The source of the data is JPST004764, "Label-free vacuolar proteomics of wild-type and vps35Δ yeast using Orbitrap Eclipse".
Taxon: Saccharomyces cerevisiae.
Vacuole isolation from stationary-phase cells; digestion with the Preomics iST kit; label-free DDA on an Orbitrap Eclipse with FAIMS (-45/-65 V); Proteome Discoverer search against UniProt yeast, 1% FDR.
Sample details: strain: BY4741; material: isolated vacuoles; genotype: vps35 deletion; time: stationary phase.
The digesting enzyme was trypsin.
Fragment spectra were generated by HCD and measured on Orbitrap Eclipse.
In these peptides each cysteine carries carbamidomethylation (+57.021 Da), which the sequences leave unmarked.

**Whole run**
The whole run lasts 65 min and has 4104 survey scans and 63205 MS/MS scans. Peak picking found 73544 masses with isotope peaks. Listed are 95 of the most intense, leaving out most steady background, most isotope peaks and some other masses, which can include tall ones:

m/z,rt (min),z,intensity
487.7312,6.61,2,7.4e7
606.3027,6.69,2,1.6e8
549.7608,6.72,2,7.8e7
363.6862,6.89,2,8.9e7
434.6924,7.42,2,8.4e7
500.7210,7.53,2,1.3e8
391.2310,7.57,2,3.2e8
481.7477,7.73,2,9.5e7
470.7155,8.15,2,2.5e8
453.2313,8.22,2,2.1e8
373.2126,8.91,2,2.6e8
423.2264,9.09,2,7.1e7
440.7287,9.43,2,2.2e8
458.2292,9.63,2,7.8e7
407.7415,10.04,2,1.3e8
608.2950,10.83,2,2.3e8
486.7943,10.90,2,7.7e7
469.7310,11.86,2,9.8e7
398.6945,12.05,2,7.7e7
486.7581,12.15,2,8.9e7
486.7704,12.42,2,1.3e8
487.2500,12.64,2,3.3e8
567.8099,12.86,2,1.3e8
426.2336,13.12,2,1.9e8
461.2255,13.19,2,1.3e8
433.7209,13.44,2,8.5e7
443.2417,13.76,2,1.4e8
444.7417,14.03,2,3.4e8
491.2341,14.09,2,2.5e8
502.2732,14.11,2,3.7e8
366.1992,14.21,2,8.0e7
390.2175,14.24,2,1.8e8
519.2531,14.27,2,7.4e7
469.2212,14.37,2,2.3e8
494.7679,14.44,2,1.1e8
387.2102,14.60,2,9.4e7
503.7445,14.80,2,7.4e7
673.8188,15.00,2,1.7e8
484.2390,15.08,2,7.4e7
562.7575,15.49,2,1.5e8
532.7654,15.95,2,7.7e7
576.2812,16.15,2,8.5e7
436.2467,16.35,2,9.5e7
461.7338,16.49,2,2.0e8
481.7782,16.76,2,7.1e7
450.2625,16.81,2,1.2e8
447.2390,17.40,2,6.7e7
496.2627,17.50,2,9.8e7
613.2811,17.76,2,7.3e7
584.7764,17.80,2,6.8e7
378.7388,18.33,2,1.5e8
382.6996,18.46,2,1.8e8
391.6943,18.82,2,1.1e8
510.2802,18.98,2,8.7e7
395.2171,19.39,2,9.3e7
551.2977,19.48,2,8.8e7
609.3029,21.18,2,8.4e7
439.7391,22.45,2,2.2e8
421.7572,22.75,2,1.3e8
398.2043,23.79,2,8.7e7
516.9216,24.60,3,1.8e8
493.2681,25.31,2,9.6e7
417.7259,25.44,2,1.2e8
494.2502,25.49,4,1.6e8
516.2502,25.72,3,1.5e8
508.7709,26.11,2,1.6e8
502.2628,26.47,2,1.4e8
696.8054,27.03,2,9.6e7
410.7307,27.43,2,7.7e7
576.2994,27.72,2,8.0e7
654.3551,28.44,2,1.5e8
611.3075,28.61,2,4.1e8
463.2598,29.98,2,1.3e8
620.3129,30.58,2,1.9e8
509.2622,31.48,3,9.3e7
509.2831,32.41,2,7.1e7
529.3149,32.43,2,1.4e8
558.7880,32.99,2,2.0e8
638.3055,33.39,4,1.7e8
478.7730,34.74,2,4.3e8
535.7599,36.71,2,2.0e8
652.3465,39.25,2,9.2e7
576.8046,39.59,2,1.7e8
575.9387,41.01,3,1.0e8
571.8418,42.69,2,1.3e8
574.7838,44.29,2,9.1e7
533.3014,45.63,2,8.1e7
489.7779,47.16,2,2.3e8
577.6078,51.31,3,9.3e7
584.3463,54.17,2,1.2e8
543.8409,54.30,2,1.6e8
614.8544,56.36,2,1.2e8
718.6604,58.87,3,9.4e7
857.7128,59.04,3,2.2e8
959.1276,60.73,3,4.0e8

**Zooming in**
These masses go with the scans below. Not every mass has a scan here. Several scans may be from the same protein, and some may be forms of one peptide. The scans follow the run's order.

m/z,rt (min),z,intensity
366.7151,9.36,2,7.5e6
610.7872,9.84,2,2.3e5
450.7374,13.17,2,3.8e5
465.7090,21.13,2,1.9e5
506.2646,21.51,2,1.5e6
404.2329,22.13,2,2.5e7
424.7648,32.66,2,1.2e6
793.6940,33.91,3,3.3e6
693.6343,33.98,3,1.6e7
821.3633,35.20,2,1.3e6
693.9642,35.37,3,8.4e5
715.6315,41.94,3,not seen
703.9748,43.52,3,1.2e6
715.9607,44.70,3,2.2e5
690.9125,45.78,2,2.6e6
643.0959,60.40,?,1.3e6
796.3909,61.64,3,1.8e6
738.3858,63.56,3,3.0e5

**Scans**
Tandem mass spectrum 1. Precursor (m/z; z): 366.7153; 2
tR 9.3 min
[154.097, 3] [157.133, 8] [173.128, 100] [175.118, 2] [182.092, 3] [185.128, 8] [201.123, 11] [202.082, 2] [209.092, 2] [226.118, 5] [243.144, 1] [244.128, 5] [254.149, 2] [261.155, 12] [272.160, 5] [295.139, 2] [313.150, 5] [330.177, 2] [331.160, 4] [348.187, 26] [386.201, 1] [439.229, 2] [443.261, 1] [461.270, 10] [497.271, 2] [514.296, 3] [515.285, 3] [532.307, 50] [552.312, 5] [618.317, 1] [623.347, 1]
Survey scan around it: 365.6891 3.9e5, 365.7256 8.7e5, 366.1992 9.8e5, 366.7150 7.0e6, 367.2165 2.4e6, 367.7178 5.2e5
Candidates, best first:
* SIALSNK - 98%
Source protein: Low-affinity glucose transporter HXT4 (HXT4, P32467)
Fragment matches:
173.13: a_2
532.31: y_5
348.19: y_3
261.16: y_2
201.12: b_2
461.27: y_4
157.13: int IA-CO
185.13: int IA
272.16: b_3
244.13: y_2-NH3
331.16: y_3-NH3
514.30: y_5-H2O
515.29: y_5-NH3
330.18: y_3-H2O
202.08: int SN
254.15: b_3-H2O
243.14: y_2-H2O
386.20: int ALSN
443.26: y_4-H2O

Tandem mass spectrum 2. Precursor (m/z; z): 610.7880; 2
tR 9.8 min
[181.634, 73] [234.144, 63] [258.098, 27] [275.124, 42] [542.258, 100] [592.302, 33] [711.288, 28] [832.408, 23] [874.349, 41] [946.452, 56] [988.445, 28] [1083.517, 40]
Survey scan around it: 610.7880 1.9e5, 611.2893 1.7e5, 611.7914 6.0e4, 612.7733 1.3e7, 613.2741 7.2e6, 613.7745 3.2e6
Candidates, best first:
* HHDGTYYLSK - 99%
Source protein: Low-affinity glucose transporter HXT4 (HXT4, P32467)
Fragment matches:
542.26: y_9(2+)
234.14: y_2
946.45: y_8
275.12: b_2
874.35: b_7
1083.52: y_9
711.29: b_6

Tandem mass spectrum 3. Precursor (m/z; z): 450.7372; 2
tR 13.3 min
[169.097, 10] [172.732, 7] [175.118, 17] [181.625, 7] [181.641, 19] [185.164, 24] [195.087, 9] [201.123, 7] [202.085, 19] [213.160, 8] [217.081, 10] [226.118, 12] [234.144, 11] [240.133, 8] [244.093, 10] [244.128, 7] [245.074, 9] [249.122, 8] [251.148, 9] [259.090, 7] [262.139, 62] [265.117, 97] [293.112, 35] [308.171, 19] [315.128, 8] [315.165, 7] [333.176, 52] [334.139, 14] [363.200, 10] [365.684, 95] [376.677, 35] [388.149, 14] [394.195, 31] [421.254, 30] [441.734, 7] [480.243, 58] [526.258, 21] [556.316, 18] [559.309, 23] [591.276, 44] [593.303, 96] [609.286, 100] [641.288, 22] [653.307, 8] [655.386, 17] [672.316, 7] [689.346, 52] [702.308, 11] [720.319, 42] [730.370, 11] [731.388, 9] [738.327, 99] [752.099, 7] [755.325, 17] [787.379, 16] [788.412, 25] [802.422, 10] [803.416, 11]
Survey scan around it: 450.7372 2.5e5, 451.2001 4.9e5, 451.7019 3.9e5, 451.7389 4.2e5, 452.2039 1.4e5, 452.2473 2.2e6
Candidates, best first:
* LGHGDVFR - 80%
Source protein: Transmembrane 9 superfamily member 2 (TMN2, Q04562), if the peptide is right
Fragment matches:
593.30: y_5
365.68: y_6(2+)
394.20: y_7(2+)
421.25: y_3
308.17: b_3
175.12: y_1
787.38: y_7
441.73: parent-H2O(2+)

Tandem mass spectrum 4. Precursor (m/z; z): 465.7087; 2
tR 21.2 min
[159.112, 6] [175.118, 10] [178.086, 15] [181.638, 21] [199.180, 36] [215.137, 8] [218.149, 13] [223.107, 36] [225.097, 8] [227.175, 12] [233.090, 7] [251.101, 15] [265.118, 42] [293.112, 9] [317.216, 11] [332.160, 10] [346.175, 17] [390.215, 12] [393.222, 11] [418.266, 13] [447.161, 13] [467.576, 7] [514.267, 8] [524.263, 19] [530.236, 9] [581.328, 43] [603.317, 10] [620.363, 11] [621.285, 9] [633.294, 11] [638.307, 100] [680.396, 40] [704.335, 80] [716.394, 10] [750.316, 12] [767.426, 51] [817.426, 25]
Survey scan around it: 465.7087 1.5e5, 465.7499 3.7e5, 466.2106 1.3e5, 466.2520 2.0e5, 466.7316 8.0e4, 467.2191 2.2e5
Candidates, best first:
* YENMAFR - 80%
Source protein: Maintenance of telomere capping protein 6 (MTC6, P38849), if the peptide is right
Fragment matches:
638.31: y_5
265.12: a_2
524.26: y_4
750.32: y_6-NH3
393.22: y_3
175.12: y_1
293.11: b_2
Looks chimeric with: YSVYTVAK, charge 2, m/z 465.75; its peaks: y_2 218.15, b_2 251.10, y_3 317.22, y_4 418.27, y_5 581.33, y_6 680.40, y_7 767.43

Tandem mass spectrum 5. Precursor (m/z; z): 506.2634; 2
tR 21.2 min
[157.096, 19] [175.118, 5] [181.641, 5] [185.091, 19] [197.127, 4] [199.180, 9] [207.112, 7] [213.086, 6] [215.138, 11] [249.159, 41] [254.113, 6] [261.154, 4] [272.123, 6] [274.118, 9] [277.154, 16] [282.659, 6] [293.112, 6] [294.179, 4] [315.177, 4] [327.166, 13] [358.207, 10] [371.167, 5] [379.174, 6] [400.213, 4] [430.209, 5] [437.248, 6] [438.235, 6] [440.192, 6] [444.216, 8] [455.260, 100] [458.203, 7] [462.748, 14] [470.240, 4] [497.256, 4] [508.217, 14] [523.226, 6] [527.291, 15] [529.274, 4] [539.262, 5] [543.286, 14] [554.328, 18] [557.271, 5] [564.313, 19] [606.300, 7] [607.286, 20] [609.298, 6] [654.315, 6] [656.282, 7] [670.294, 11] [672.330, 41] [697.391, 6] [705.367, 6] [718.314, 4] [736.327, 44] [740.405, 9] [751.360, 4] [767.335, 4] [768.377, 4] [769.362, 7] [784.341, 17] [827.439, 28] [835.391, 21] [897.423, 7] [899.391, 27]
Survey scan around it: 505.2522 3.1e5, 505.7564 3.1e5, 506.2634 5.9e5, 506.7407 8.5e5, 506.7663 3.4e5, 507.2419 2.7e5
Candidates, best first:
* SPSWVPPNK - 99%
Source protein: Low-affinity glucose transporter HXT4 (HXT4, P32467)
Fragment matches:
455.26: y_4
827.44: y_7
157.10: a_2
185.09: b_2
554.33: y_5
462.75: y_8(2+)
358.21: y_3
740.41: y_6
458.20: b_4
272.12: b_3
437.25: y_4-H2O
438.24: y_4-NH3
654.32: b_6
440.19: b_4-H2O
254.11: b_3-H2O
371.17: int PSW
430.21: a_4
557.27: b_5
539.26: b_5-H2O
497.26: parent-H2O(2+)
470.24: int PSWV
529.27: a_5
294.18: int VPP
261.15: y_2

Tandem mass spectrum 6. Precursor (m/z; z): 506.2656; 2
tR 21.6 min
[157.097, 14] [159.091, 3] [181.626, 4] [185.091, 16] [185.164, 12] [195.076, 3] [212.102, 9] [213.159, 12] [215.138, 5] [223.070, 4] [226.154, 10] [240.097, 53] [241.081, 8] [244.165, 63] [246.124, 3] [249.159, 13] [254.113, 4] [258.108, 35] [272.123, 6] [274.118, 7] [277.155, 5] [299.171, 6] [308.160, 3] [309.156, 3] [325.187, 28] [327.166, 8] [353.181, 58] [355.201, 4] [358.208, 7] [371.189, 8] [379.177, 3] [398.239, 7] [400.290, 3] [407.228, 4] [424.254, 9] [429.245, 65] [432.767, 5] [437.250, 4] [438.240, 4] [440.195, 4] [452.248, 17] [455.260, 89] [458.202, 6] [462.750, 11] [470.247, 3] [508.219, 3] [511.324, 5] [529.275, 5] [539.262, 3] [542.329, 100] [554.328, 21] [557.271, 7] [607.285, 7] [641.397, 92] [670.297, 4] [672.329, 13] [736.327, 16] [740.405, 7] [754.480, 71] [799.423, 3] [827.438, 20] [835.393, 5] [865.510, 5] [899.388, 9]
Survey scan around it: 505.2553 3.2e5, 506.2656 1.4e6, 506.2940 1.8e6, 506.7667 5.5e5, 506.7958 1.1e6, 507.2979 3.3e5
The same precursor as scan 5 and at about the same time. The peaks in common include scan 5's b_4, b_5, y_3, y_4, y_5, y_6, y_7 and y_8(2+).
Candidates, best first:
* SPSWVPPNK - 95%
Source protein: Low-affinity glucose transporter HXT4 (HXT4, P32467)
Fragment matches:
455.26: y_4
554.33: y_5
827.44: y_7
185.09: b_2
157.10: a_2
462.75: y_8(2+)
358.21: y_3
557.27: b_5
740.41: y_6
272.12: b_3
458.20: b_4
529.28: a_5
440.20: b_4-H2O
437.25: y_4-H2O
254.11: b_3-H2O
159.09: Imm-W
539.26: b_5-H2O
309.16: int PPN

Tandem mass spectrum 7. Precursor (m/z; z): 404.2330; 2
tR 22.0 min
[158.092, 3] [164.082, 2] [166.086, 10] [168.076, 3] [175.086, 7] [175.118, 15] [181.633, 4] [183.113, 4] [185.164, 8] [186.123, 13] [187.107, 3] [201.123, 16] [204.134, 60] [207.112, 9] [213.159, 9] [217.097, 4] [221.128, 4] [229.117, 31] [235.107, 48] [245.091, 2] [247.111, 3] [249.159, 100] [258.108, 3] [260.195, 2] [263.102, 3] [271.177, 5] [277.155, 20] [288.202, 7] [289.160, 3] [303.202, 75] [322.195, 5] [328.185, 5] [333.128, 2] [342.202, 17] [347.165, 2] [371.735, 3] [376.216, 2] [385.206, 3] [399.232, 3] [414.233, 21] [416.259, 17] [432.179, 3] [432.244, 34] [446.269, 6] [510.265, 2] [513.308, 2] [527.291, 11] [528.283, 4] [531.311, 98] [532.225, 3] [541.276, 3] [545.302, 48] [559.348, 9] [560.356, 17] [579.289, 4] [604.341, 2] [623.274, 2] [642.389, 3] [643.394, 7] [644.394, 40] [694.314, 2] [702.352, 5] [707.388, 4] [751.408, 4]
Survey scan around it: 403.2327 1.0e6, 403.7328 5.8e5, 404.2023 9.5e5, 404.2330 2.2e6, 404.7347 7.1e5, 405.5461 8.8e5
Candidates, best first:
* YLVEVGK - 99%
Source protein: Low-affinity glucose transporter HXT4 (HXT4, P32467) (or a close relative)
Fragment matches:
249.16: a_2
531.31: y_5
303.20: y_3
204.13: y_2
644.39: y_6
432.24: y_4
229.12: int VE
414.23: y_4-H2O
277.16: b_2
342.20: int LVE
201.12: int VE-CO
186.12: y_2-H2O
213.16: int LV
185.16: int LV-CO
328.19: int VEV
385.21: int VEVG
187.11: y_2-NH3

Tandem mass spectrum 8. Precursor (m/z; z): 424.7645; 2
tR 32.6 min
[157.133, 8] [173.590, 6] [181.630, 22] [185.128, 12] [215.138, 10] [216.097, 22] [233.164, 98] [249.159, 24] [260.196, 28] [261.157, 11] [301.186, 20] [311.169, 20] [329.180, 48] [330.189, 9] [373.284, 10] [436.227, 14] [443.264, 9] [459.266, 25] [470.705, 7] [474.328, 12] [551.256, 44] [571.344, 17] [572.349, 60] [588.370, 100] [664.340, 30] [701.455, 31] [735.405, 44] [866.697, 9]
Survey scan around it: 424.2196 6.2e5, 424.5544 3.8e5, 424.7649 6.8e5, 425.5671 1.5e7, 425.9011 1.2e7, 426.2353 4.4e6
Candidates, best first:
* FINTLIK - 95%
* FLNTIIK - 5%
I/L variants: identical fragment masses.
Source protein: Transmembrane 9 superfamily member 2 (TMN2, Q04562) (or a close relative)
Fragment matches for the first candidate:
588.37: y_5
233.16: a_2
329.18: int INT
701.46: y_6
260.20: y_2
216.10: int NT
311.17: int INT-H2O
571.34: y_5-NH3
474.33: y_4
261.16: b_2
215.14: int TL
373.28: y_3

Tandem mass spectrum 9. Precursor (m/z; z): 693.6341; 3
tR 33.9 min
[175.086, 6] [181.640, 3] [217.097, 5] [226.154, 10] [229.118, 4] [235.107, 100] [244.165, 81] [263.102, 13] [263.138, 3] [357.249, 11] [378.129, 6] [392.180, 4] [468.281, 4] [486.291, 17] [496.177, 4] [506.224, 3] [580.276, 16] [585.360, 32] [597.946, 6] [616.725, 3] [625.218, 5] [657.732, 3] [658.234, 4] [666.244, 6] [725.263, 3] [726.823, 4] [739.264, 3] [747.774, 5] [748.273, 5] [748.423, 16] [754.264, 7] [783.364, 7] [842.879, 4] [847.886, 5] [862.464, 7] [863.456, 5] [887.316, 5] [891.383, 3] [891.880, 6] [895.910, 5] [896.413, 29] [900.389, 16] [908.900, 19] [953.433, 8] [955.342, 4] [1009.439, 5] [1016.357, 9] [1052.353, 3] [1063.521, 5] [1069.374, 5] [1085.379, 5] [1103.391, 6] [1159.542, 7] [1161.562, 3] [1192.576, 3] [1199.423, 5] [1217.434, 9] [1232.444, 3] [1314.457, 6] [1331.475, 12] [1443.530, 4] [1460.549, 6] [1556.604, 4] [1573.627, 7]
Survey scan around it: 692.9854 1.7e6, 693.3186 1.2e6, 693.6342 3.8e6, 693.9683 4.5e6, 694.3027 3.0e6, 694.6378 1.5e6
Candidates, best first:
* DFDENHEESNNYVEIPK - 99%
Source protein: Low-affinity glucose transporter HXT4 (HXT4, P32467)
Fragment matches:
235.11: a_2
244.17: y_2
585.36: y_5
908.90: y_15(2+)
486.29: y_4
900.39: y_15-NH3(2+)
748.42: y_6
263.10: b_2
1331.48: b_11
357.25: y_3
226.15: y_2-H2O
1217.43: b_10
1016.36: b_8
862.46: y_7
1103.39: b_9
666.24: b_11(2+)
378.13: b_3
1314.46: b_11-NH3
748.27: b_12(2+) isotope
747.77: b_12(2+)
1199.42: b_10-H2O
887.32: b_7
1085.38: b_9-H2O
229.12: int VE
842.88: y_14-NH3(2+)
496.18: int DENH
392.18: int YVE
658.23: b_11-NH3(2+) isotope
468.28: y_4-H2O
1192.58: y_10
739.26: b_12-NH3(2+)
506.22: int NYVE
657.73: b_11-NH3(2+)
263.14: int YV

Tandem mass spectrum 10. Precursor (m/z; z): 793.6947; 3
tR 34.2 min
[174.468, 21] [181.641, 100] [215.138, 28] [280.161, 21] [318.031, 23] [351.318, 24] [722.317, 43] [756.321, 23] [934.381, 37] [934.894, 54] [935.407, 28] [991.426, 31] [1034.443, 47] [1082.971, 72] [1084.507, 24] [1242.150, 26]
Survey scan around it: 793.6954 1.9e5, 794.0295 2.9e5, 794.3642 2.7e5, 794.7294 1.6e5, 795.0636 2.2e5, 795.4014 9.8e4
Candidates, best first:
* LTPSIYFQHQDEEGNDVSGDK - 60%
Source protein: Transmembrane 9 superfamily member 2 (TMN2, Q04562), if the peptide is right
Fragment matches:
1082.97: y_19(2+)
1034.44: y_18(2+)
722.32: y_19(3+)
934.38: y_16(2+)
215.14: b_2

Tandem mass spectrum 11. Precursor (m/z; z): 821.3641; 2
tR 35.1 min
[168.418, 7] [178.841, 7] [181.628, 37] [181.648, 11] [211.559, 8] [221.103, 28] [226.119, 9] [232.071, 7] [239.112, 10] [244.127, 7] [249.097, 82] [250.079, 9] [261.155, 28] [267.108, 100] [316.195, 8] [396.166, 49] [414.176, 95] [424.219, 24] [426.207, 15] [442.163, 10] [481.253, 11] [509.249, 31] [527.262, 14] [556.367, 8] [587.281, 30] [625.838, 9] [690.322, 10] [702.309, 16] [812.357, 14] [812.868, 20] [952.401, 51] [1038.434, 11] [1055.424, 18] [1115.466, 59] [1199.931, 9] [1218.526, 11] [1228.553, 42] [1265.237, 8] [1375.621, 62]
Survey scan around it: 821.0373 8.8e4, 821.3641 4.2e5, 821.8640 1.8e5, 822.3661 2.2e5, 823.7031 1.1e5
Candidates, best first:
* EHFLYSYDYYNK - 99%
Source protein: Transmembrane 9 superfamily member 2 (TMN2, Q04562)
Fragment matches:
267.11: b_2
414.18: b_3
249.10: b_2-H2O
1375.62: y_10
1115.47: y_8
952.40: y_7
396.17: b_3-H2O
1228.55: y_9
509.25: b_4-H2O
587.28: y_4
261.16: y_2
424.22: y_3
702.31: y_5
812.36: parent-H2O(2+)
527.26: b_4
442.16: int YDY
690.32: b_5
239.11: a_2
244.13: y_2-NH3

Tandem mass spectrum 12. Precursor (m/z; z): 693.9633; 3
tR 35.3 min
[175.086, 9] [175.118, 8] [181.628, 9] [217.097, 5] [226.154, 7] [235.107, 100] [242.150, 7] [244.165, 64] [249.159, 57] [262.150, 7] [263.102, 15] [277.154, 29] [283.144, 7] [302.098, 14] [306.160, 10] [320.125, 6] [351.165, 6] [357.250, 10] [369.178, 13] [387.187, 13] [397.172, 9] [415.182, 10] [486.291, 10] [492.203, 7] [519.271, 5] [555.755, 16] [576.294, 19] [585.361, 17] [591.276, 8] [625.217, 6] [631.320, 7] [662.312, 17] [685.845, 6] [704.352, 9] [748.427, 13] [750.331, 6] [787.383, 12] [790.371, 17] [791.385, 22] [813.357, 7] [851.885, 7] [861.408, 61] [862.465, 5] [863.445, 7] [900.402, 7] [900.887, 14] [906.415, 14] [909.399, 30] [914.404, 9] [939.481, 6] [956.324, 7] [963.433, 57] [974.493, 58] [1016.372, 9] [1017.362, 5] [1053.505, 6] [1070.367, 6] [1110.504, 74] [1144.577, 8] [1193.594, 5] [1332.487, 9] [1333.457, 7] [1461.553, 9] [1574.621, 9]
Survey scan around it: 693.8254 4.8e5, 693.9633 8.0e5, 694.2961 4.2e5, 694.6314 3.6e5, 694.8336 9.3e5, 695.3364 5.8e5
Candidates, best first:
* DFDEN[Deamidated]HEESNNYVEIPK - 35%
* DFDENHEESN[Deamidated]NYVEIPK - 35%
* DFDENHEESNN[Deamidated]YVEIPK - 25%
The peaks do not settle the modification site.
Source protein: Low-affinity glucose transporter HXT4 (HXT4, P32467)
Fragment matches for the first candidate:
235.11: a_2
244.17: y_2
909.40: y_15(2+)
585.36: y_5
263.10: b_2
900.89: y_15-NH3(2+)
748.43: y_6
357.25: y_3
486.29: y_4
1332.49: b_11
851.89: y_14(2+)
226.15: y_2-H2O
900.40: y_15-H2O(2+)
1017.36: b_8
862.47: y_7

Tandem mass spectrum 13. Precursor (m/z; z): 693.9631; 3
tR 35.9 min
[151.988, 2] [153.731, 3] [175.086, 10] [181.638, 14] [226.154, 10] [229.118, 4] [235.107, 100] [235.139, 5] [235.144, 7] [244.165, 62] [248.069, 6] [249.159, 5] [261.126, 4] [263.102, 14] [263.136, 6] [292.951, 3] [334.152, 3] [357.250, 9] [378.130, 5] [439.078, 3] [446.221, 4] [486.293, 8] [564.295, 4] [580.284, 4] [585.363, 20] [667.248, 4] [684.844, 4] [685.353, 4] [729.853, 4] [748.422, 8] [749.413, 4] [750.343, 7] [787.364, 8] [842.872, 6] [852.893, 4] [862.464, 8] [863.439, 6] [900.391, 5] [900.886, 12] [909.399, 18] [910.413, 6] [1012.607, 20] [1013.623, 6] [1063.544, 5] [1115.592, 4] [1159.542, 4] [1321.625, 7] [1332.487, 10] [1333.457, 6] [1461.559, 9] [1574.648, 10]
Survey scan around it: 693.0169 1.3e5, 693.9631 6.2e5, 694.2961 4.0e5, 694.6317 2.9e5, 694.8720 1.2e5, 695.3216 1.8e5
Compared with scan 9, this peptide measures about 0.99 Da heavier. Shared peaks include that scan's b_2, b_3, y_2, y_3, y_4, y_5, y_6 and y_7. Moved by the same mass, divided by the ion's charge: that scan's b_11 to 1332.49, y_15(2+) to 909.40.
Candidates, best first:
* DFDEN[Deamidated]HEESNNYVEIPK - 98%
Source protein: Low-affinity glucose transporter HXT4 (HXT4, P32467)
Fragment matches:
235.11: a_2
244.17: y_2
585.36: y_5
909.40: y_15(2+)
263.10: b_2
900.89: y_15-NH3(2+)
226.15: y_2-H2O
1332.49: b_11
357.25: y_3
787.36: y_13(2+)
862.46: y_7
748.42: y_6
486.29: y_4
1321.63: y_11
842.87: y_14-H2O(2+)
1063.54: y_9
378.13: b_3
235.14: y_4-NH3(2+)
900.39: y_15-H2O(2+)
729.85: y_12(2+)
229.12: int VE

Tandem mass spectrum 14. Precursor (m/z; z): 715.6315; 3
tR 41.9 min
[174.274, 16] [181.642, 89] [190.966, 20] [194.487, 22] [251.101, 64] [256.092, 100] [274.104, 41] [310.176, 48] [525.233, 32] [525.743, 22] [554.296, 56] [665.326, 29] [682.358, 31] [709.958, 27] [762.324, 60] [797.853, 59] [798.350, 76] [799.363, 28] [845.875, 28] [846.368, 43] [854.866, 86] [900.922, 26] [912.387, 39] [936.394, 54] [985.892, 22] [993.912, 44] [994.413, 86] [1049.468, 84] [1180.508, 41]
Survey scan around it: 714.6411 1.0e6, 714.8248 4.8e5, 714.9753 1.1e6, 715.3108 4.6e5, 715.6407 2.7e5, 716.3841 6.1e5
Candidates, best first:
* GTDYNADDLMHDDQPFYK - 99%
Source protein: Low-affinity glucose transporter HXT4 (HXT4, P32467)
Fragment matches:
256.09: b_3-H2O
994.41: y_16(2+) isotope
854.87: y_14(2+)
1049.47: y_8
798.35: y_13(2+) isotope
762.32: y_12(2+)
797.85: y_13(2+)
554.30: y_4
936.39: y_15(2+)
310.18: y_2
993.91: y_16(2+)
274.10: b_3
1180.51: y_9
525.23: y_8(2+)
682.36: y_5
665.33: y_5-NH3
709.96: parent-NH3(3+)

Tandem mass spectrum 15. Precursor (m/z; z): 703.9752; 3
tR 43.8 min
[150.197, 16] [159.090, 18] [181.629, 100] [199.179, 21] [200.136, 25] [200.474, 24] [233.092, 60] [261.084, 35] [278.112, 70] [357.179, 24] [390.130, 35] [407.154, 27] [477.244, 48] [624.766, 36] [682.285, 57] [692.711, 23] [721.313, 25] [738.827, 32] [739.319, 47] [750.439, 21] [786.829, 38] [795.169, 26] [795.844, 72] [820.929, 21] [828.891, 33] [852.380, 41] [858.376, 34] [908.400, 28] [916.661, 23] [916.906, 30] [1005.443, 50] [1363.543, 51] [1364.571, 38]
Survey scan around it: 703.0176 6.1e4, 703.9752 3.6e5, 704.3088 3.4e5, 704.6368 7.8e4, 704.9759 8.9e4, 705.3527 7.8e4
Candidates, best first:
* YNELNLDNEFHEDSGWK - 99%
Source protein: Transmembrane 9 superfamily member 2 (TMN2, Q04562)
Fragment matches:
795.84: y_13(2+)
278.11: b_2
682.29: y_11(2+)
1363.54: y_11
1005.44: y_8
477.24: y_4
852.38: y_14(2+)
786.83: y_13-H2O(2+)
624.77: y_10(2+)
390.13: b_3-NH3
261.08: b_2-NH3
858.38: y_7
738.83: y_12(2+)
916.91: y_15(2+)
908.40: y_15-NH3(2+)
407.15: b_3
721.31: y_6
357.18: int NEL
159.09: Imm-W

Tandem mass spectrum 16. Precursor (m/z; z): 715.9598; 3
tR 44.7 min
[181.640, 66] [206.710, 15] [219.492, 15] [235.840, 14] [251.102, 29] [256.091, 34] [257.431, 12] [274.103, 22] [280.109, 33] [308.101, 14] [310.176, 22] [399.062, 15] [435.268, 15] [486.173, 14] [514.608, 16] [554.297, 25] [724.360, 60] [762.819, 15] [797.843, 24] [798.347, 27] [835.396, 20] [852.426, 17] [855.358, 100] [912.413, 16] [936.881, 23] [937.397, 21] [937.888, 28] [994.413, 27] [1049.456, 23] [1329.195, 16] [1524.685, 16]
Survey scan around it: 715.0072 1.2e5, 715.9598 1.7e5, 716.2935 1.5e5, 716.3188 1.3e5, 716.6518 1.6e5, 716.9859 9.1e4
Compared with scan 14, this peptide measures about 0.98 Da heavier. The peaks in common include scan 14's b_3, y_2, y_4, y_8 and y_13(2+). Shifted by that mass, divided by the ion's charge: that scan's y_14(2+) to 855.36, y_15(2+) to 936.88, y_16(2+) to 994.41.
Candidates, best first:
* GTDYN[Deamidated]ADDLMHDDQPFYK - 75%
Source protein: Low-affinity glucose transporter HXT4 (HXT4, P32467), if the peptide is right
Fragment matches:
855.36: y_14(2+)
256.09: b_3-H2O
798.35: y_13(2+) isotope
994.41: y_16(2+)
554.30: y_4
797.84: y_13(2+)
1049.46: y_8
936.88: y_15(2+)
310.18: y_2
274.10: b_3
912.41: y_7

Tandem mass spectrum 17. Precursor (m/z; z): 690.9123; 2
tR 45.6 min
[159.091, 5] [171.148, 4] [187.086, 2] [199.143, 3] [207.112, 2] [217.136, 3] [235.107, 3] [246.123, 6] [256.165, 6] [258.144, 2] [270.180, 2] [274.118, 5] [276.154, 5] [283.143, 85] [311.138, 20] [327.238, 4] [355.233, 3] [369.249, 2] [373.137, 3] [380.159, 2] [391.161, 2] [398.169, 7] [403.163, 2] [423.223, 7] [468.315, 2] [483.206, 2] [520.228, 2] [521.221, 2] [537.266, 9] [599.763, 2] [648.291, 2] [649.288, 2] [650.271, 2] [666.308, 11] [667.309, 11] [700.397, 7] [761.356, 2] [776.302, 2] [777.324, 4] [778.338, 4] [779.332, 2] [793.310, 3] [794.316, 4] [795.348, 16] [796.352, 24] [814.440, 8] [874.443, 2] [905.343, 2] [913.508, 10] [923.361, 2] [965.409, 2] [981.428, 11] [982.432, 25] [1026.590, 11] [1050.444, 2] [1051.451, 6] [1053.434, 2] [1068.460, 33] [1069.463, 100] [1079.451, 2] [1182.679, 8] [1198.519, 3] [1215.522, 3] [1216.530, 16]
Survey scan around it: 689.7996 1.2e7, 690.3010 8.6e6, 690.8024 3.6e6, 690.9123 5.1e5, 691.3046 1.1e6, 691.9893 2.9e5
Candidates, best first:
* VVGVIVNPVSIER - 90%
Source protein: Transmembrane 9 superfamily member 2 (TMN2, Q04562)
Fragment matches:
1026.59: y_9
913.51: y_8
1182.68: y_11
814.44: y_7
700.40: y_6
256.17: b_3
327.24: a_4
171.15: a_2
355.23: b_4
199.14: b_2
468.32: b_5
Looks chimeric with: YFSWEENFEK, charge 2, m/z 689.80; its peaks: y_2 276.15, b_2 311.14, b_3 398.17, y_3 423.22, y_4 537.27, y_5 666.31, y_6 795.35, y_7 981.43, y_8 1068.46, y_9 1215.52

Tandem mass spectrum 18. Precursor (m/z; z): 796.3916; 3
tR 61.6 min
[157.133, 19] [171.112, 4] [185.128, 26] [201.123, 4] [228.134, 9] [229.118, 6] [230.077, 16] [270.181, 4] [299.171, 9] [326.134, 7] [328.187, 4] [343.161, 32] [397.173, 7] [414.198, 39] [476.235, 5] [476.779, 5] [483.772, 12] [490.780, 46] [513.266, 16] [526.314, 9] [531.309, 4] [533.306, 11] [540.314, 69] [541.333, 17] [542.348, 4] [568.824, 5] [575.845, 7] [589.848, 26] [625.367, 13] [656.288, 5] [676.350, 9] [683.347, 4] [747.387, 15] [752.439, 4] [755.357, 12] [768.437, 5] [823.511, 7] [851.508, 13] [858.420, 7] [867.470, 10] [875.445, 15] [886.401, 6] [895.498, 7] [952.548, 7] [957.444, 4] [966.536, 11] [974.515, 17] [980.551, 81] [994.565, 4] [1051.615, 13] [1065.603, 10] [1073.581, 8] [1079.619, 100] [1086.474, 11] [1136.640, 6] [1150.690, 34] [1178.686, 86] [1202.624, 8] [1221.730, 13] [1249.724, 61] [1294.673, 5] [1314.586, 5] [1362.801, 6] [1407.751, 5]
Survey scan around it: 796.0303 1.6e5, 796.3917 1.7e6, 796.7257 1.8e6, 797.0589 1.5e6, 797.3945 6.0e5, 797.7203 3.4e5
Candidates, best first:
* VSADDPAVMAEVEVVQATVEAEK - 90%
Source protein: Low-affinity glucose transporter HXT4 (HXT4, P32467)
Fragment matches:
974.52: y_9
875.45: y_8
747.39: y_7
755.36: b_8
1086.47: b_11
676.35: y_6
1202.62: y_11
1073.58: y_10
858.42: y_8-NH3
886.40: b_9
656.29: b_7
1314.59: b_13
476.24: y_4

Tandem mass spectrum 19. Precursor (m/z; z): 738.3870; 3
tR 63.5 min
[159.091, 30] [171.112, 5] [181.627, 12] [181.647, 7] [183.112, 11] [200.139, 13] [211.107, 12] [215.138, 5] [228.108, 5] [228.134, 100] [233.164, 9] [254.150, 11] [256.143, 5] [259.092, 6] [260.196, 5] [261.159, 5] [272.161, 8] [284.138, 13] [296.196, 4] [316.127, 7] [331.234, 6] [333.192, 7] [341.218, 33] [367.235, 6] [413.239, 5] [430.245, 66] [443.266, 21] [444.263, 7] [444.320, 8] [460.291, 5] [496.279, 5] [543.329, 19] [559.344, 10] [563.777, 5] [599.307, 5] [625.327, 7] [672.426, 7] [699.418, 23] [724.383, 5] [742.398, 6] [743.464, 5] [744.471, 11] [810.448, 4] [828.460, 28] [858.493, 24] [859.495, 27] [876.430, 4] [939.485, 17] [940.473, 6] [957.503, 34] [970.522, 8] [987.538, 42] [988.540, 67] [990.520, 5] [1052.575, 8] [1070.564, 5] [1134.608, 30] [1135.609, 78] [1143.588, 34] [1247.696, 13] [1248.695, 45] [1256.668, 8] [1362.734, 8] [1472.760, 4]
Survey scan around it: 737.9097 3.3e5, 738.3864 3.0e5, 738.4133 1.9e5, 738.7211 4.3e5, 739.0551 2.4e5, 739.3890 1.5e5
Candidates, best first:
* GLTLEEVNTLWEEGVLPWK - 99%
Source protein: Low-affinity glucose transporter HXT4 (HXT4, P32467)
Fragment matches:
430.25: y_3
1143.59: y_9
159.09: Imm-W
828.46: y_7
699.42: y_6
543.33: y_4
939.49: b_9-H2O
254.15: b_3-H2O
272.16: b_3
333.19: y_2
742.40: b_7
367.24: b_4-H2O
563.78: y_9-NH3(2+)
171.11: b_2
724.38: b_7-H2O
496.28: b_5-H2O
1070.56: b_10
810.45: y_7-H2O
Looks chimeric with: LNLFEDAIDLALK, charge 2, m/z 737.91; its peaks: b_2 228.13, y_2 260.20, y_3 331.23, b_3 341.22, y_4 444.32, y_5 559.34, y_6 672.43, y_7 743.46, y_8 858.49, y_9 987.54, y_10 1134.61

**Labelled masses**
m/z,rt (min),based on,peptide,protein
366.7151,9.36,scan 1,SIALSNK,HXT4
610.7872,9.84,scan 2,HHDGTYYLSK,HXT4
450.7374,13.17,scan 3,LGHGDVFR (uncertain),"TMN2, if the peptide is right"
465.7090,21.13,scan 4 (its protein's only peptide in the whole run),YENMAFR (uncertain),"MTC6, if the peptide is right (rests on one peptide)"
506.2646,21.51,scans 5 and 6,SPSWVPPNK,HXT4
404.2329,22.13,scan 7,YLVEVGK,HXT4 (or a close relative)
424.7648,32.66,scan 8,FINTLIK,TMN2 (or a close relative)
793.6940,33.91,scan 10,LTPSIYFQHQDEEGNDVSGDK (uncertain),"TMN2, if the peptide is right"
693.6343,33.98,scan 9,DFDENHEESNNYVEIPK,HXT4
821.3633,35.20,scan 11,EHFLYSYDYYNK,TMN2
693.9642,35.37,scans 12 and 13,DFDEN[Deamidated]HEESNNYVEIPK,HXT4
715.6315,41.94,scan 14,GTDYNADDLMHDDQPFYK,HXT4
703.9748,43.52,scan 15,YNELNLDNEFHEDSGWK,TMN2
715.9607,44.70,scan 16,GTDYN[Deamidated]ADDLMHDDQPFYK (uncertain),"HXT4, if the peptide is right"
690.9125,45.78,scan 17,VVGVIVNPVSIER,TMN2
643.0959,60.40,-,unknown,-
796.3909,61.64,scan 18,VSADDPAVMAEVEVVQATVEAEK,HXT4
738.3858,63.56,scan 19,GLTLEEVNTLWEEGVLPWK,HXT4

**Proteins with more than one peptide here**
- Scans 1, 2, 5, 6, 7, 9, 12, 13, 14, 18 and 19: 8 peptides of Low-affinity glucose transporter HXT4 (HXT4, P32467). These scans cover residues 46-62, 109-118, 268-274, 281-310, 524-551 and 553-570 of its 576 residues. 1 of the peptides could also come from a close relative. Scan 16 may belong here too.
- Scans 8, 11, 15 and 17: 4 peptides of Transmembrane 9 superfamily member 2 (TMN2, Q04562). These scans cover residues 63-74, 130-136, 243-255 and 342-358 of its 672 residues. 1 of the peptides could also come from a close relative. Scans 3 and 10 may belong here too.